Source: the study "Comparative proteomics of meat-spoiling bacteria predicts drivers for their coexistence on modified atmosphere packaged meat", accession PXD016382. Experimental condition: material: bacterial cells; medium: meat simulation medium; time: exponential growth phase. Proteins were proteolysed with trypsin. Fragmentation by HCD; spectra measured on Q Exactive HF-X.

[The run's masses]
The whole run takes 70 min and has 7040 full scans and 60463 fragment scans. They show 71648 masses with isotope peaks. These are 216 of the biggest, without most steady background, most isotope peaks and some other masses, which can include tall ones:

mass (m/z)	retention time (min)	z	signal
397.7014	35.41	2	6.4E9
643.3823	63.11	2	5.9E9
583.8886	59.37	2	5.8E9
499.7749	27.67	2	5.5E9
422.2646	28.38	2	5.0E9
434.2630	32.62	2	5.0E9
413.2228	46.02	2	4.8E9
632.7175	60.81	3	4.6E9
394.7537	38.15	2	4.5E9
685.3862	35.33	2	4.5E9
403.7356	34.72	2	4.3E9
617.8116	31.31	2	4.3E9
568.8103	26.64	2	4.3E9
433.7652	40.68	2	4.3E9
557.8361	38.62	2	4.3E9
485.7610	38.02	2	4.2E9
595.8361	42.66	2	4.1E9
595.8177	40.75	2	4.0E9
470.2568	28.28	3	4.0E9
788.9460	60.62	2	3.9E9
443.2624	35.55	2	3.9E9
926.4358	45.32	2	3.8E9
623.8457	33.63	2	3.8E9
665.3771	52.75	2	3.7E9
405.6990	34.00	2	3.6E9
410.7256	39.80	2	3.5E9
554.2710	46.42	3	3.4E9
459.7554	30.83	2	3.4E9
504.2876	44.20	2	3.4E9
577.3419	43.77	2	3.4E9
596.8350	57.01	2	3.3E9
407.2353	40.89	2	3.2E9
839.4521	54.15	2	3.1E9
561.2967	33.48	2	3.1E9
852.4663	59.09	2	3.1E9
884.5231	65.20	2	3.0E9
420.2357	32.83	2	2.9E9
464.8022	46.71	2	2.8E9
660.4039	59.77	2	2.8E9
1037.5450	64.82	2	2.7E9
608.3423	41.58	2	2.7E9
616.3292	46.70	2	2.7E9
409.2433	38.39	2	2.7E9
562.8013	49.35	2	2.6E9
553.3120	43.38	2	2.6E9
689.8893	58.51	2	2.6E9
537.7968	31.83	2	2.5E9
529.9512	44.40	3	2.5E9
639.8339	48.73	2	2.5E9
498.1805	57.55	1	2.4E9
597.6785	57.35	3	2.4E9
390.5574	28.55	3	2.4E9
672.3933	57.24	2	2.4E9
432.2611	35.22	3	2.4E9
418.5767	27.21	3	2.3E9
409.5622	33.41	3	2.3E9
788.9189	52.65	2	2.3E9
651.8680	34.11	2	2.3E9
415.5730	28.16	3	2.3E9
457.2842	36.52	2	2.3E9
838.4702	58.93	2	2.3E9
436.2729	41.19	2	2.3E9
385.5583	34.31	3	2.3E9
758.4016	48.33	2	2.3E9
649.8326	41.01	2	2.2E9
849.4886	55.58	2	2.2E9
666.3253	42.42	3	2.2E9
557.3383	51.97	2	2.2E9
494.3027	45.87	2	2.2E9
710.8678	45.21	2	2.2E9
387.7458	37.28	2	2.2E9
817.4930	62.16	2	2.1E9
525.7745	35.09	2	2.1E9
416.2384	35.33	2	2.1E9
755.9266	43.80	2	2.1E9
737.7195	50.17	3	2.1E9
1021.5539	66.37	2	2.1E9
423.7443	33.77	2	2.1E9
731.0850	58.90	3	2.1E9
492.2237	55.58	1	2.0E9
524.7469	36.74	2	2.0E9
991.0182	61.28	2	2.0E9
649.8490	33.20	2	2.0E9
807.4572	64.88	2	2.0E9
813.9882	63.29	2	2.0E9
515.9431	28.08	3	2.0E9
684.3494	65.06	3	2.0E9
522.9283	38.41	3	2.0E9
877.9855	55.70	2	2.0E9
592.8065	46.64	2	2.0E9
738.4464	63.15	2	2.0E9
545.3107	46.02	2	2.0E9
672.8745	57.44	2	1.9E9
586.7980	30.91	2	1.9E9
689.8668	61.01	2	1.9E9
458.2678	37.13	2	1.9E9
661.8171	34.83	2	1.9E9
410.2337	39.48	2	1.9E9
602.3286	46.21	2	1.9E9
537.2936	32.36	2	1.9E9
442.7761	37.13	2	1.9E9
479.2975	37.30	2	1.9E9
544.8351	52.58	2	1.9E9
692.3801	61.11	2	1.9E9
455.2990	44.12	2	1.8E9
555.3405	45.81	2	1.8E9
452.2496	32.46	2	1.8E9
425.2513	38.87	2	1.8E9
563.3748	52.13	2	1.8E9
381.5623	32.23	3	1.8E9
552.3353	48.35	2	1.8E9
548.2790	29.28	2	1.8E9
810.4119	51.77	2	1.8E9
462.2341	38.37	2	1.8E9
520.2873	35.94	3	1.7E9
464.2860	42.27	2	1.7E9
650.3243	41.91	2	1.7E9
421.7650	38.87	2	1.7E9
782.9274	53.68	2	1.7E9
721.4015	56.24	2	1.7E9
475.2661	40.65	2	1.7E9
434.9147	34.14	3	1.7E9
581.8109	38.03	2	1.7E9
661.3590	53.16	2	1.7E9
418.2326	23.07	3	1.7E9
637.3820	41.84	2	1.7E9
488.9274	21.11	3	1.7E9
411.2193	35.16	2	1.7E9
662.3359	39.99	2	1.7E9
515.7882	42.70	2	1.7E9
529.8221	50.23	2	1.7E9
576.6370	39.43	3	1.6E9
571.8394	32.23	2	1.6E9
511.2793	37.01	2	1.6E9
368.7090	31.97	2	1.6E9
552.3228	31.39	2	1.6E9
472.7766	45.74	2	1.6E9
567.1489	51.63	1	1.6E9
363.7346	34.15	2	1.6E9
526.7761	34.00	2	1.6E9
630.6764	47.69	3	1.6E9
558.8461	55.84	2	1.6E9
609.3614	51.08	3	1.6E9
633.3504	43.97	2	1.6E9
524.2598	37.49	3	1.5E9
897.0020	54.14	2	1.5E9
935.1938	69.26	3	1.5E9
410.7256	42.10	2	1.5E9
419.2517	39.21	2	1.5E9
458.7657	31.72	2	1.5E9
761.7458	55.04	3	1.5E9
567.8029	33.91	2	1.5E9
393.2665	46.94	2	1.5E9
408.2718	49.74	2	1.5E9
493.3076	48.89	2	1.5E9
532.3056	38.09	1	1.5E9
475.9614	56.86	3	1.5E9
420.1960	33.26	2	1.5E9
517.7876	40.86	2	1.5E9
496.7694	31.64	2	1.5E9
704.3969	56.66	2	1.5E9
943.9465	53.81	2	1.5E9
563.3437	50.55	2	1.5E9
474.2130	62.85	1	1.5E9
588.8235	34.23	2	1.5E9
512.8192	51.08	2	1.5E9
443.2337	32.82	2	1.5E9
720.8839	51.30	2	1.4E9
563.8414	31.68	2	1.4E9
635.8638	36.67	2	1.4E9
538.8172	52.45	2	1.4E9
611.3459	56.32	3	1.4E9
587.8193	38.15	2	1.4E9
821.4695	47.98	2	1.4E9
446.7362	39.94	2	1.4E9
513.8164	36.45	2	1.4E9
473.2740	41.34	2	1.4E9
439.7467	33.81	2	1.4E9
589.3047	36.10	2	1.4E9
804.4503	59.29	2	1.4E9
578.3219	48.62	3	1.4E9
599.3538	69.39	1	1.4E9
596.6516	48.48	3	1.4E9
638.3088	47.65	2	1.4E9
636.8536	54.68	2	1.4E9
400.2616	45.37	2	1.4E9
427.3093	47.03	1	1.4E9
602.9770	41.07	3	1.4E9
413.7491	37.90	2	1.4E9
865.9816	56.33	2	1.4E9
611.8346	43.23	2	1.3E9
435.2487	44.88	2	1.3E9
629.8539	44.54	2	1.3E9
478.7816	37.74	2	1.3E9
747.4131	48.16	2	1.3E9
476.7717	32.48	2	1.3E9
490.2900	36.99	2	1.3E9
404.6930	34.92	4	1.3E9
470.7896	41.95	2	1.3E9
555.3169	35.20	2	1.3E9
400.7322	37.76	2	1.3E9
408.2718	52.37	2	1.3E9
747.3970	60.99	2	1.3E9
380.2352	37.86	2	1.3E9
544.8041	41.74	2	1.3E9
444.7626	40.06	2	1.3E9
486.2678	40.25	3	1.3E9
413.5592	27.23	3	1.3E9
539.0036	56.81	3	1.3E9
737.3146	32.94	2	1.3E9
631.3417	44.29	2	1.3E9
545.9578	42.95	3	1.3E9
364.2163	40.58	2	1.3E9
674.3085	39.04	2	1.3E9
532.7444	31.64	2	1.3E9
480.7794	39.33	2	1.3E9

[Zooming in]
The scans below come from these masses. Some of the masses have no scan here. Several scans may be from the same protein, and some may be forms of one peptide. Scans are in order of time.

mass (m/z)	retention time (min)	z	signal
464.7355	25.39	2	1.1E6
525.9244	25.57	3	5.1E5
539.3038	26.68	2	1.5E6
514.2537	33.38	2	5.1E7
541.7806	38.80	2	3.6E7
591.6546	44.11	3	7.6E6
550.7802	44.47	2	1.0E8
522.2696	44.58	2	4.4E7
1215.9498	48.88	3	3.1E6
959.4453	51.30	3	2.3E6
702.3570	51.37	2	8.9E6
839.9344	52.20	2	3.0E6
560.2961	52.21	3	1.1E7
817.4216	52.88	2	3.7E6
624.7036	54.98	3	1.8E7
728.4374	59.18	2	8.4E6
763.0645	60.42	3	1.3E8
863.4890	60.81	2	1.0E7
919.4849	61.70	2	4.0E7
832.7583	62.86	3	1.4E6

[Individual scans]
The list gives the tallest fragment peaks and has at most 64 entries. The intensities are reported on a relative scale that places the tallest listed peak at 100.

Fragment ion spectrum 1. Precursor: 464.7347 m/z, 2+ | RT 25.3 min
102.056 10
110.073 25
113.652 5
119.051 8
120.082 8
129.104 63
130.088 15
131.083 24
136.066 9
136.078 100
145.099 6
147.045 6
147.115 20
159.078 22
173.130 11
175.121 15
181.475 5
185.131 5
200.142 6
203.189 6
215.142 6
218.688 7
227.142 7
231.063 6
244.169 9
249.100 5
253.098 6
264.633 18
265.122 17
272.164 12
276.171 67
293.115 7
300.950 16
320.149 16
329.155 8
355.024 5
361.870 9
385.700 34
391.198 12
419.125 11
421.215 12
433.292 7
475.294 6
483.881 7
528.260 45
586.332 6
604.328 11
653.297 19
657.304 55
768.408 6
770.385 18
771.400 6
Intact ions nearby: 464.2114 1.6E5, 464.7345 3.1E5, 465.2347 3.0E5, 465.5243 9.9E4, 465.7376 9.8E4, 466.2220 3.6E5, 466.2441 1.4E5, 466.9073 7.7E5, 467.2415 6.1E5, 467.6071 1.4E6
Proposed peptides:
- SAIEHDTR	99%
Matched peaks:
175.12: y1
276.17: y2
391.20: y3
528.26: y4
264.63: y4 2+
657.30: y5
329.16: y5 2+
770.39: y6
385.70: y6 2+
421.22: y7 2+
159.08: b2
272.16: b3
653.30: b6
320.15: y5-H2O 2+
131.08: a2
244.17: a3
185.13: internal-AI
253.10: internal-HD
102.06: imm E
110.07: imm H

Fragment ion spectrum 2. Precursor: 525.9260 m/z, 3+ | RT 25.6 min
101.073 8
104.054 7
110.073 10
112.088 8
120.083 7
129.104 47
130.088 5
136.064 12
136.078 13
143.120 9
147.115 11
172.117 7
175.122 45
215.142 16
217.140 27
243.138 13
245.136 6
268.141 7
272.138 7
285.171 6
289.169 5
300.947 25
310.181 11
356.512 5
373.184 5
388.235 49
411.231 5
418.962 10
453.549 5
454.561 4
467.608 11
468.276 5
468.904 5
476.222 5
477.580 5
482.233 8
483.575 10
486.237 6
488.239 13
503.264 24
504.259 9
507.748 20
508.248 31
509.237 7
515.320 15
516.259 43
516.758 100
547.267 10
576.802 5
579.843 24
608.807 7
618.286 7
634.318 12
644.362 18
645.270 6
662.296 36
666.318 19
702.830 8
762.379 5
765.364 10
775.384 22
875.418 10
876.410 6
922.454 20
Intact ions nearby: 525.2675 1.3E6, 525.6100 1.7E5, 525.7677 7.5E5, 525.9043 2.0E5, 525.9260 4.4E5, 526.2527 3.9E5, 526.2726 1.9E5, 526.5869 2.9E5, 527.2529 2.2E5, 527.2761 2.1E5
Proposed peptides: not identified

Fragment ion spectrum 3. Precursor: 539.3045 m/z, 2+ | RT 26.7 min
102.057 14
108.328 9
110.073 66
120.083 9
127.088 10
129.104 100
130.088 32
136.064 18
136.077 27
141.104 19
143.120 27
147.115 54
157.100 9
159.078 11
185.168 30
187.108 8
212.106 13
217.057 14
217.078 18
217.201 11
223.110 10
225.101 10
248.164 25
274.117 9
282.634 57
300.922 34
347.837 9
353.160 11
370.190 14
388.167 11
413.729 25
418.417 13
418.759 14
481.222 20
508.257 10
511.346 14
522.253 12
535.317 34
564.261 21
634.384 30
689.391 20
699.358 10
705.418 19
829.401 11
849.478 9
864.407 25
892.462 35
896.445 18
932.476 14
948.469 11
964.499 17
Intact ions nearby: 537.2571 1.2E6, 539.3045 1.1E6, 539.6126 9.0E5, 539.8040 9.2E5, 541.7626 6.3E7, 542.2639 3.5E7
Proposed peptides: unassigned

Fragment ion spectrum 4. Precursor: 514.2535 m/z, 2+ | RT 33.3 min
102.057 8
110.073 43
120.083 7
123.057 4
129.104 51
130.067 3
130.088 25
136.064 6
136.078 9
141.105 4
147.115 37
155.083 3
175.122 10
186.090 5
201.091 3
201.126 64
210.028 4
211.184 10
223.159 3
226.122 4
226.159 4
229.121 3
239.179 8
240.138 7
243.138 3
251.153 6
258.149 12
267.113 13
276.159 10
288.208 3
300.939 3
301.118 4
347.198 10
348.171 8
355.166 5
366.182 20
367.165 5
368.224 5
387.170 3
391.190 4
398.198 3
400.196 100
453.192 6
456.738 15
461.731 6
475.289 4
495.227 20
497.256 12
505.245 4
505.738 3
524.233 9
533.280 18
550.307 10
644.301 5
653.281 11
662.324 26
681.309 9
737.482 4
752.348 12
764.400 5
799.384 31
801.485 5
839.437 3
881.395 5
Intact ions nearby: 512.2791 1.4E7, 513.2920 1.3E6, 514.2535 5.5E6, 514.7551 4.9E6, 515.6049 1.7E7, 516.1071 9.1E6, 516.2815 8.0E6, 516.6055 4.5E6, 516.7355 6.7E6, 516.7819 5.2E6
Proposed peptides:
- DIHEWAEK	99%
Matched peaks:
147.12: y1
276.16: y2
347.20: y3
533.28: y4
662.32: y5
799.38: y6
400.20: y6 2+
456.74: y7 2+
229.12: b2
366.18: b3
495.23: b4
681.31: b5
752.35: b6
881.40: b7
129.10: y1-H2O
130.09: y1-NH3
258.15: y2-H2O
391.19: y6-H2O 2+
348.17: b3-H2O
201.13: a2
505.25: precursor-H2O 2+
505.74: precursor-NH3 2+
201.09: internal-AE
223.16: internal-IH-CO
251.15: internal-IH
267.11: internal-HE
387.17: internal-EWA
453.19: internal-HEW
524.23: internal-HEWA
102.06: imm E
110.07: imm H

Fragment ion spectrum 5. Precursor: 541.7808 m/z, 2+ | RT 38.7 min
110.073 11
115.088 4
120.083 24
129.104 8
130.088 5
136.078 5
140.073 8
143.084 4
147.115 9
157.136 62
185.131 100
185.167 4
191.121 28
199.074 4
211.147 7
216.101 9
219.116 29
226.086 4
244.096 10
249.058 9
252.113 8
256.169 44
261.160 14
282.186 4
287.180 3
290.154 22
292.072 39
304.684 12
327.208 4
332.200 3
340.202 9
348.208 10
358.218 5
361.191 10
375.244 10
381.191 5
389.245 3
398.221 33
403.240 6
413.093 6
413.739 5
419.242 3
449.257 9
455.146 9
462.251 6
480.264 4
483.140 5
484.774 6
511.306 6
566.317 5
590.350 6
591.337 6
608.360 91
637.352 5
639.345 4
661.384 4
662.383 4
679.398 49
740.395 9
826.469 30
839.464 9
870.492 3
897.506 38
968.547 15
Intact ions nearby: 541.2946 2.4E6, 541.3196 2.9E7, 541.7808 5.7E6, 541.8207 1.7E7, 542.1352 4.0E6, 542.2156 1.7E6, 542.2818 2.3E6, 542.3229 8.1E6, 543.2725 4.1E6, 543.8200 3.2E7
Proposed peptides:
- NEVTSYIEK	90%
Matched peaks:
147.12: y1
389.25: y3
639.35: y5
740.40: y6
839.46: y7
244.10: b2
129.10: y1-H2O
130.09: y1-NH3
226.09: b2-H2O
216.10: a2
136.08: imm Y
Likely also present: LAAFAPLHNK (2+), giving b2 185.13, b3 256.17, y2 261.16, y3 398.22, b4 403.24, y4 511.31, y5 608.36, y6 679.40, y7 826.47, y8 897.51, y9 968.55

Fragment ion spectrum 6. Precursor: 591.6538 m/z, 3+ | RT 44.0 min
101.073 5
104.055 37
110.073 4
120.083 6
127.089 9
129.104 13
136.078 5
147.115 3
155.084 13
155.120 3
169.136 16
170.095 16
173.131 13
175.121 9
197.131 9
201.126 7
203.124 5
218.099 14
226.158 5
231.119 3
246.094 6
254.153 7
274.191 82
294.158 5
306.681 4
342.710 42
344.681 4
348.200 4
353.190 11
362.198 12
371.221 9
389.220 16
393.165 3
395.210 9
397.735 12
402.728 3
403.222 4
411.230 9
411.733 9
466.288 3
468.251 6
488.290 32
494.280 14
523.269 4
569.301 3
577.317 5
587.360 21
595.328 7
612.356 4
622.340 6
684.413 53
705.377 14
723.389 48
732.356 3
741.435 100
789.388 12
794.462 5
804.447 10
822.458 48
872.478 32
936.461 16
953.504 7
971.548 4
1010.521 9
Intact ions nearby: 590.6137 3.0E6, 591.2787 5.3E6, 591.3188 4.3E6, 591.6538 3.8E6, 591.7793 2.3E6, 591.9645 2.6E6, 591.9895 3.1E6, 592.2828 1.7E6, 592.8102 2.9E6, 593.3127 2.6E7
Proposed peptides: none found

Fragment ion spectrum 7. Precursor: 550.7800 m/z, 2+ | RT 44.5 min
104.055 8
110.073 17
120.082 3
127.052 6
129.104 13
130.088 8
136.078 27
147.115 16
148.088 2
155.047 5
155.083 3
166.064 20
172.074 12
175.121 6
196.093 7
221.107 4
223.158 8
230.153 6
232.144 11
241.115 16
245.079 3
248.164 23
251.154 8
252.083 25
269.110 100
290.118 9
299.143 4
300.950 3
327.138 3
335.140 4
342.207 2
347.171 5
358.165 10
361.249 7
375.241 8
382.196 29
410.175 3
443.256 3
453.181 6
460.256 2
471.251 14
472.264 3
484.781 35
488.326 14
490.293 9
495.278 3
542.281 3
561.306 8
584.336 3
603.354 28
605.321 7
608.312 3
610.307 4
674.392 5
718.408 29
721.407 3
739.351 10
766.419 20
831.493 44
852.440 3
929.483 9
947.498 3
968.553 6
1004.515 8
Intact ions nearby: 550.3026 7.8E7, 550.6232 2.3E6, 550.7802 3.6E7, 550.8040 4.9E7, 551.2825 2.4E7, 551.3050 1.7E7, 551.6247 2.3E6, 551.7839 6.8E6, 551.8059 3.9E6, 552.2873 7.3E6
Proposed peptides:
- GNYYDISIR	99%
Matched peaks:
175.12: y1
375.24: y3
488.33: y4
603.35: y5
766.42: y6
929.48: y7
172.07: b2
335.14: b3
155.05: b2-NH3
136.08: imm Y
Likely also present: MHILDEITK (2+), giving y1 147.12, y2 248.16, b2 269.11, y3 361.25, b3 382.20, y4 490.29, b4 495.28, y5 605.32, b5 610.31, y6 718.41, b6 739.35, y7 831.49, b7 852.44, y8 968.55

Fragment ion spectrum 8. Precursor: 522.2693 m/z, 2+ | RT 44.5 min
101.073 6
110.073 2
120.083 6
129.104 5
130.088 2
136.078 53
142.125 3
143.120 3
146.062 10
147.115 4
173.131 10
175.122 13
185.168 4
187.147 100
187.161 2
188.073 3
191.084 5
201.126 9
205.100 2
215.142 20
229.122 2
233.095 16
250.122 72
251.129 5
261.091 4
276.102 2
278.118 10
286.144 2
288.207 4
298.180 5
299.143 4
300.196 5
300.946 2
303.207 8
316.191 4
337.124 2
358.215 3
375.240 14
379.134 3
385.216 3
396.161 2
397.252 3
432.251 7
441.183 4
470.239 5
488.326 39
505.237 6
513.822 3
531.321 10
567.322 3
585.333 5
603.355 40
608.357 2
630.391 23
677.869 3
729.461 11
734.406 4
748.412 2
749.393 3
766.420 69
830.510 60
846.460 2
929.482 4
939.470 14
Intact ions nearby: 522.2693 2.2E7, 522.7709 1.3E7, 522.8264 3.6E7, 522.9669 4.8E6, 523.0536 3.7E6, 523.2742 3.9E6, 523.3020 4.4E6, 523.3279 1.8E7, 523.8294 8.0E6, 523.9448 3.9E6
Compared with scan 7, this peptide measures about 57.02 Da lighter. Shared peaks include scan 7's y1, y3, y4, y5, y6 and y7. Shifted by that mass: that scan's b3 to 278.12 (b2 here).
Proposed peptides:
- NYYDISIR	99%
Matched peaks:
175.12: y1
288.21: y2
375.24: y3
488.33: y4
603.36: y5
766.42: y6
929.48: y7
278.12: b2
441.18: b3
358.22: y3-NH3
748.41: y6-H2O
749.39: y6-NH3
261.09: b2-NH3
250.12: a2
173.13: internal-IS-CO
201.13: internal-IS
229.12: internal-DI
136.08: imm Y

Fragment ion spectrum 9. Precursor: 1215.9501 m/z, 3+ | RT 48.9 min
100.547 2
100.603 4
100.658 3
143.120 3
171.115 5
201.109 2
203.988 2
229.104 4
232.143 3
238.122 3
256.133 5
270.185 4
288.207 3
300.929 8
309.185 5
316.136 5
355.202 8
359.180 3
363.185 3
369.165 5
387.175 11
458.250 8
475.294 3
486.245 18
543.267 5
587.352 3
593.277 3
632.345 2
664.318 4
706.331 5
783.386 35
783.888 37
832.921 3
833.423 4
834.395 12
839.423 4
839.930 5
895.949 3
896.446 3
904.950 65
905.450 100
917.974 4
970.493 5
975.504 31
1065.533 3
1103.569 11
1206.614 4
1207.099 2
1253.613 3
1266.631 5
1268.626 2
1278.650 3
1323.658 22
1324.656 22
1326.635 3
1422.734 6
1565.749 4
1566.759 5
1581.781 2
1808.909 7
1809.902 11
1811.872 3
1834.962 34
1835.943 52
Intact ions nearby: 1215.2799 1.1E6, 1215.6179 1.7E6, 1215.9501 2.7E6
Proposed peptides: not identified

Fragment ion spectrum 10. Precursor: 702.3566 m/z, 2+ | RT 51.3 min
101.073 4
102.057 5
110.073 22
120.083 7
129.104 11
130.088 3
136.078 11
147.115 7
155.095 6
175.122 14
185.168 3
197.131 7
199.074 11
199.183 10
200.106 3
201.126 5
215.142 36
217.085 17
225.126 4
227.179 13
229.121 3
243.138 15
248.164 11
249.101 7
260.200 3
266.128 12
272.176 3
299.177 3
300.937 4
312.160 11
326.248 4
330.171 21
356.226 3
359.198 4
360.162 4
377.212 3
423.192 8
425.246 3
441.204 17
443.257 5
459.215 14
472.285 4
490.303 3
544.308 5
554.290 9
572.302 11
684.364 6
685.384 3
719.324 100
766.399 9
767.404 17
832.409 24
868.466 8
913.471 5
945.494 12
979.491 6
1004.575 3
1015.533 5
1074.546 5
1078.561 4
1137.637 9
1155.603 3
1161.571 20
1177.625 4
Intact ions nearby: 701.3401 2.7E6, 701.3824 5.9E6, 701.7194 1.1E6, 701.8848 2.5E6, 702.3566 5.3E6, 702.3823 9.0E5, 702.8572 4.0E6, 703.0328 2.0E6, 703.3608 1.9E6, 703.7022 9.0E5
Proposed peptides:
- EISELIPNMSDR	99%
Matched peaks:
175.12: y1
719.32: y6
360.16: y6 2+
832.41: y7
945.49: y8
1074.55: y9
1161.57: y10
243.14: b2
330.17: b3
459.22: b4
572.30: b5
685.38: b6
225.13: b2-H2O
312.16: b3-H2O
441.20: b4-H2O
554.29: b5-H2O
102.06: a1
215.14: a2
544.31: a5
199.07: internal-SE-H2O
201.13: internal-IS
217.09: internal-SE
443.26: internal-ISEL
Likely also present: LLVVTENYPDLK (2+), giving y1 147.12, b2 227.18, y2 260.20, b3 326.25, y4 472.29, y8 979.49, y9 1078.56, y10 1177.63

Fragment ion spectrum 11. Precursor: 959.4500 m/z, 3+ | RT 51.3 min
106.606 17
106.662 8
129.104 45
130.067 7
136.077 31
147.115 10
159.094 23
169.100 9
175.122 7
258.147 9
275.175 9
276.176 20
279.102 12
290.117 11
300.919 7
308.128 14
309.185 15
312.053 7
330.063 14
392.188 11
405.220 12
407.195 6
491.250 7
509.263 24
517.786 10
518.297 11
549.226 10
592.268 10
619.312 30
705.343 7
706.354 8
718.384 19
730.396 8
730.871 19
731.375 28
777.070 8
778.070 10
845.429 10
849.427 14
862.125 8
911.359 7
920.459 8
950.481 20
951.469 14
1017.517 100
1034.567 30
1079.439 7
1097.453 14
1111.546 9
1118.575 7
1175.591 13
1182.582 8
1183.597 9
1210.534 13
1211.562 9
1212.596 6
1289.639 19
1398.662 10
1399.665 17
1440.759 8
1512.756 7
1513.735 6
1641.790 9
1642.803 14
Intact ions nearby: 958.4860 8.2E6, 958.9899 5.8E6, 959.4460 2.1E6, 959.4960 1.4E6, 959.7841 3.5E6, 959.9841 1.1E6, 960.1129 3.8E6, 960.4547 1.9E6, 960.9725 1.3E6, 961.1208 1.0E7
Proposed peptides:
- ENTKDC[Carbamidomethyl]YWIYDVNGTPAMVGANETK	99%
Matched peaks:
147.12: y1
491.25: y4
619.31: y6
718.38: y7
849.43: y8
920.46: y9
1017.52: y10
509.26: y10 2+
1118.58: y11
1175.59: y12
1289.64: y13
911.36: b7
1097.45: b8
549.23: b8 2+
1210.53: b9
129.10: y1-H2O
1079.44: b8-H2O
392.19: internal-IYD
136.08: imm Y
159.09: imm W

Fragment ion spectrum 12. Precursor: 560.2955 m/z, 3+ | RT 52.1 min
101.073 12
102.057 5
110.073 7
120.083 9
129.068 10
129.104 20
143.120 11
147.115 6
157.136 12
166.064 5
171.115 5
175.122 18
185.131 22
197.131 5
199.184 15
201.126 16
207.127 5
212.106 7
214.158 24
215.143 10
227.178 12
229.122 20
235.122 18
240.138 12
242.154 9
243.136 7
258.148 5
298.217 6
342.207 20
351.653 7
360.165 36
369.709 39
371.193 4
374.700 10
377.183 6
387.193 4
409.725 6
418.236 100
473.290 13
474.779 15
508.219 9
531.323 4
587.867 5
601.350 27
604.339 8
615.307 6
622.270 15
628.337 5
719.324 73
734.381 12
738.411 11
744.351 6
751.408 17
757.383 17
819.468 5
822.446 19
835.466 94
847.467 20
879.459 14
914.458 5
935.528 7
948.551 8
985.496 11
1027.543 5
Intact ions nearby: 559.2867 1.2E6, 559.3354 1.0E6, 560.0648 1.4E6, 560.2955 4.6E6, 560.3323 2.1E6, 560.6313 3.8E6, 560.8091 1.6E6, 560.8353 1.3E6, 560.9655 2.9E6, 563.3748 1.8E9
Against scan 10, this peptide measures about 275.17 Da heavier. The peaks in common include that scan's y1, y6 and y6 2+. Shifted by that mass: that scan's b4 to 734.38 (b6 here), b5 to 847.47 (b7 here).
Proposed peptides:
- FKEISELIPNMSDR	99%
Matched peaks:
175.12: y1
377.18: y3
622.27: y5
719.32: y6
360.17: y6 2+
734.38: b6
847.47: b7
351.65: y6-NH3 2+
819.47: a7
102.06: imm E
120.08: imm F

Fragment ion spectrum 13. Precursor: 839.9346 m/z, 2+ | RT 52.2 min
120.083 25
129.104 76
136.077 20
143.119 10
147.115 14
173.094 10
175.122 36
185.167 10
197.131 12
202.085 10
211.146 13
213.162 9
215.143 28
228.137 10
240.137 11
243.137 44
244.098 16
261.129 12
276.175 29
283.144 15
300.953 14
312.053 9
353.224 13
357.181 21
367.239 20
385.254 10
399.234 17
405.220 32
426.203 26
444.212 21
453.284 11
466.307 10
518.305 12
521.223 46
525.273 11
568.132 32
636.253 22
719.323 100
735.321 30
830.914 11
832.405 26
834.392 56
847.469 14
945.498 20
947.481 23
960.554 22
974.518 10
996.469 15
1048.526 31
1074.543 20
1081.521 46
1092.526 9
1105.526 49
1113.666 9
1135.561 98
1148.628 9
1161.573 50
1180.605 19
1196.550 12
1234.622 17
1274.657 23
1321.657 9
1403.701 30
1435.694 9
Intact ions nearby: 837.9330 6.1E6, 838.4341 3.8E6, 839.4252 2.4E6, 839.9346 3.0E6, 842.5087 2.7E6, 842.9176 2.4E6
Same neutral mass as scan 12, at another charge and at about the same time. The peaks in common include that scan's b7, y1 and y6.
Proposed peptides:
- FKEISELIPNMSDR	90%
Matched peaks:
175.12: y1
719.32: y6
832.41: y7
945.50: y8
1074.54: y9
1161.57: y10
1274.66: y11
1403.70: y12
276.18: b2
405.22: b3
518.31: b4
847.47: b7
960.55: b8
120.08: imm F

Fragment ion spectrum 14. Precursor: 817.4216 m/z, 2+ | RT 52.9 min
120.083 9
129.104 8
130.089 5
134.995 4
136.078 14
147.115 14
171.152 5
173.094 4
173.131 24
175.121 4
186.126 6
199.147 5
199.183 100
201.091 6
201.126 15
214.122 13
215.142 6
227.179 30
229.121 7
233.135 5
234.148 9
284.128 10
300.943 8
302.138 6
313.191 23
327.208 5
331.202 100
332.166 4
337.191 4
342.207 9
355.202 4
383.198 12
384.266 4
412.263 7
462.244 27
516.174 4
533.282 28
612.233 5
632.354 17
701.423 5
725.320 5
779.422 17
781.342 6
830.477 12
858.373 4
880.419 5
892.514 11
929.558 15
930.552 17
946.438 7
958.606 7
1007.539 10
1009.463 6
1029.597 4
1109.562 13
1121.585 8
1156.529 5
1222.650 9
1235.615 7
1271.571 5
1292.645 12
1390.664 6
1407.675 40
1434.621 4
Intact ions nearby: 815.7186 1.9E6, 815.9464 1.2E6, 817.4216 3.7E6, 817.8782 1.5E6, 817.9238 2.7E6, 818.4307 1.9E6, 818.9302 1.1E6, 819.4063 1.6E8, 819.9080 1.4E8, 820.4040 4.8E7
Proposed peptides:
- IIDGNNDLFVAMPSK	90%
Matched peaks:
147.12: y1
234.15: y2
331.20: y3
462.24: y4
533.28: y5
632.35: y6
779.42: y7
892.51: y8
1007.54: y9
1121.59: y10
1292.65: y12
1407.68: y13
227.18: b2
342.21: b3
129.10: y1-H2O
130.09: y1-NH3
313.19: y3-H2O
725.32: b7-NH3
199.18: a2
229.12: internal-ID
120.08: imm F
Likely also present: SIYDFEVTEMSGEK (2+), giving b2 201.13, y8 880.42, y9 1009.46, y10 1156.53, y11 1271.57, y12 1434.62

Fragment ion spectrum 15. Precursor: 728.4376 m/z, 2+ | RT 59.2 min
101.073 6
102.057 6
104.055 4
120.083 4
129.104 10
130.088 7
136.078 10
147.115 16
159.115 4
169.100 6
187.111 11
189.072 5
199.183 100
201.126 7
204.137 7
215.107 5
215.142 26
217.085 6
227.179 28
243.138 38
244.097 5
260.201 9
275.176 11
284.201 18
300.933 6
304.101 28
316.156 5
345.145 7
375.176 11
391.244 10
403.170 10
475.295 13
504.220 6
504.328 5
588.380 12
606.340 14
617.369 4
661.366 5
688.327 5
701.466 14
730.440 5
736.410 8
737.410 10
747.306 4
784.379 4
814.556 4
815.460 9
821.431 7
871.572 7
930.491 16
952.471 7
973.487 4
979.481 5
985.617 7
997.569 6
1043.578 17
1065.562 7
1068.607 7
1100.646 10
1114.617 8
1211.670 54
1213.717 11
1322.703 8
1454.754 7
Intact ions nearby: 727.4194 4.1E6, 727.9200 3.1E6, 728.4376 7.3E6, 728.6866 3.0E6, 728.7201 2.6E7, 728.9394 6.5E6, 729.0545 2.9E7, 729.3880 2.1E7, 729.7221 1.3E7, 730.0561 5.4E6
Proposed peptides:
- LELDNGLIISIAGK	99%
Matched peaks:
147.12: y1
204.14: y2
275.18: y3
475.30: y5
588.38: y6
701.47: y7
814.56: y8
871.57: y9
985.62: y10
1100.65: y11
243.14: b2
1068.61: b10
129.10: y1-H2O
130.09: y1-NH3
187.11: y2-NH3
215.14: a2
284.20: internal-GLI
102.06: imm E

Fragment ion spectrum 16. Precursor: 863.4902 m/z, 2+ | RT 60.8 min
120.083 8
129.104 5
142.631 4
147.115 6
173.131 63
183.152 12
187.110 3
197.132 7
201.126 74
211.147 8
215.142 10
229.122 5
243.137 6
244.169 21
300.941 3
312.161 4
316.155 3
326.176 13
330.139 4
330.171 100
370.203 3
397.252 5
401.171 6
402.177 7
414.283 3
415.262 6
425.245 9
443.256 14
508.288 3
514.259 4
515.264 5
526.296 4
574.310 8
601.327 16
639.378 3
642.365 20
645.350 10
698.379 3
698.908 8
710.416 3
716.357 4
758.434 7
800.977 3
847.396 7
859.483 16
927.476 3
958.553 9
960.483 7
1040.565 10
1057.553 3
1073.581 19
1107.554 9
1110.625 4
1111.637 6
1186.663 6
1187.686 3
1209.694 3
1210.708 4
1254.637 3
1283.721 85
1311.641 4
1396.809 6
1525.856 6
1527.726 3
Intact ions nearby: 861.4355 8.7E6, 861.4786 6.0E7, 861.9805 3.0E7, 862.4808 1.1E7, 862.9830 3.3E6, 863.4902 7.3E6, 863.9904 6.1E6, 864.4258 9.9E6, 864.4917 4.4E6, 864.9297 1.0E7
Proposed peptides:
- TVELPIDVTLAC[Carbamidomethyl]GLPK	99%
Matched peaks:
147.12: y1
244.17: y2
574.31: y5
645.35: y6
758.43: y7
859.48: y8
958.55: y9
1073.58: y10
1186.66: y11
1283.72: y12
642.37: y12 2+
1396.81: y13
698.91: y13 2+
1525.86: y14
201.13: b2
330.17: b3
443.26: b4
129.10: y1-H2O
397.25: y4-NH3
312.16: b3-H2O
425.25: b4-H2O
173.13: a2
415.26: a4
183.15: internal-LP-CO
197.13: internal-TL-H2O
211.15: internal-LP
215.14: internal-TL
229.12: internal-VE
243.14: internal-EL
316.16: internal-DVT
326.18: internal-PID
526.30: internal-PIDVT
639.38: internal-PIDVTL

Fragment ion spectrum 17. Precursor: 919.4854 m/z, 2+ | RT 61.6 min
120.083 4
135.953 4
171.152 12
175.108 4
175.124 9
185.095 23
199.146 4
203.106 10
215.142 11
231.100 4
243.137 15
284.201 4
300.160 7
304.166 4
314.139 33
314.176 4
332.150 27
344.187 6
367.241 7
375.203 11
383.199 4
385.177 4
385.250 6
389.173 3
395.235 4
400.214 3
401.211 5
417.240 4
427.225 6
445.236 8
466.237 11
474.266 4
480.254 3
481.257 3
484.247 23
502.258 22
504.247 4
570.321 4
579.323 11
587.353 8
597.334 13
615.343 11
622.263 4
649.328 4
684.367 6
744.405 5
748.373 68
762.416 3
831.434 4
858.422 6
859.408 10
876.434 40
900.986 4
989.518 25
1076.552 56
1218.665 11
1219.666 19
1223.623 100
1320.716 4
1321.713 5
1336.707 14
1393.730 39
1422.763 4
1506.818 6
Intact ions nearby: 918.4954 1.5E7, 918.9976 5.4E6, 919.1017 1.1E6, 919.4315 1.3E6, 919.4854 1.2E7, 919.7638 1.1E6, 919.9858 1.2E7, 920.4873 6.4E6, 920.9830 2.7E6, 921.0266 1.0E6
Proposed peptides:
- TTELGIFSIQPFEAER	99%
Matched peaks:
175.12: y1
304.17: y2
375.20: y3
504.25: y4
748.37: y6
876.43: y7
989.52: y8
1076.55: y9
1223.62: y10
1336.71: y11
1393.73: y12
1506.82: y13
203.11: b2
332.15: b3
445.24: b4
502.26: b5
615.34: b6
762.42: b7
858.42: y7-H2O
859.41: y7-NH3
185.10: b2-H2O
314.14: b3-H2O
427.23: b4-H2O
484.25: b5-H2O
597.33: b6-H2O
744.41: b7-H2O
831.43: b8-H2O
175.11: a2
417.24: a4
474.27: a5
215.14: internal-EL-CO
231.10: internal-TE
243.14: internal-EL
284.20: internal-LGI
300.16: internal-ELG
344.19: internal-TEL
401.21: internal-TELG
120.08: imm F

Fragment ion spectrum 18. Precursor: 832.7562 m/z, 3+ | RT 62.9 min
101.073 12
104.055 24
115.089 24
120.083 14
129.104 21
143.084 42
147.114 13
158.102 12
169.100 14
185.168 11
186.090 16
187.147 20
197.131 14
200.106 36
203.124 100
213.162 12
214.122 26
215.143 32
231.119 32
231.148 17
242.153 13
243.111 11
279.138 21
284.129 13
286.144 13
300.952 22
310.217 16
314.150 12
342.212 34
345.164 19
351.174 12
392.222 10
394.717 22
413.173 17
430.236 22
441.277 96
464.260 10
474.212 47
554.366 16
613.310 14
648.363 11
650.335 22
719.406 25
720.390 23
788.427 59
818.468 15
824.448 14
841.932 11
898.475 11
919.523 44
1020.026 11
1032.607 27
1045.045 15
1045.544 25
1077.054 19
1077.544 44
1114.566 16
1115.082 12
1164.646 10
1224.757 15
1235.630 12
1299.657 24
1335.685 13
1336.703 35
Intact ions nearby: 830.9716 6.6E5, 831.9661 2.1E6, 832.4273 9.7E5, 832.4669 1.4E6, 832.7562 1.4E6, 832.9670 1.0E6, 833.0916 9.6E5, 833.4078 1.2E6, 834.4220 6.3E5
Proposed peptides: none found

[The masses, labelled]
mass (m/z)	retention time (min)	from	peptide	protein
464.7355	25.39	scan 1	SAIEHDTR	Uncharacterized protein (A0A1D2LQG5)
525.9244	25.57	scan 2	unknown	-
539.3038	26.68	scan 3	unknown	-
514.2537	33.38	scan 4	DIHEWAEK	arxR
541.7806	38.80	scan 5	NEVTSYIEK	rsmE
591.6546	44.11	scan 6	unknown	-
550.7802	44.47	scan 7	GNYYDISIR	Uncharacterized protein (A0A1D2LQG5)
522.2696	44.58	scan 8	NYYDISIR	Uncharacterized protein (A0A1D2LQG5)
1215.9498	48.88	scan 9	unknown	-
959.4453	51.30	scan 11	ENTKDC[Carbamidomethyl]YWIYDVNGTPAMVGANETK	DUF4430 domain-containing protein (A0A1D2K1T0)
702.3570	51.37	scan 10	EISELIPNMSDR	arxR
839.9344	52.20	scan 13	FKEISELIPNMSDR	arxR
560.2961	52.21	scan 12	FKEISELIPNMSDR	arxR
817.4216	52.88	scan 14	IIDGNNDLFVAMPSK	spoVG
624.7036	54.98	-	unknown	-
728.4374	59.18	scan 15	LELDNGLIISIAGK	DUF4430 domain-containing protein (A0A1D2K1T0)
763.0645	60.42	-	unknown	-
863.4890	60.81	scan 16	TVELPIDVTLAC[Carbamidomethyl]GLPK	rsmE
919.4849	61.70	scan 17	TTELGIFSIQPFEAER	rsmE
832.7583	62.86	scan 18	unknown	-

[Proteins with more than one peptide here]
- Scans 1, 7 and 8: 3 peptides of Uncharacterized protein (BTBSAS_100008, A0A1D2LQG5). These scans cover residues 11-19 and 59-66 of its 76 residues.
- Scans 4, 10, 12 and 13: 3 peptides of Transcriptional regulator (arxR, A0A1D2LTY7). These scans cover residues 38-51 and 95-102 of its 113 residues.
- Scans 5, 16 and 17: 3 peptides of Ribosomal RNA small subunit methyltransferase E (rsmE, A0A1D2LUY4). These scans cover residues 71-86, 97-112 and 209-217 of its 248 residues.
- Scans 11 and 15: 2 peptides of DUF4430 domain-containing protein (CNY62_03205, A0A1D2K1T0). These scans cover residues 74-87 and 94-118 of its 132 residues.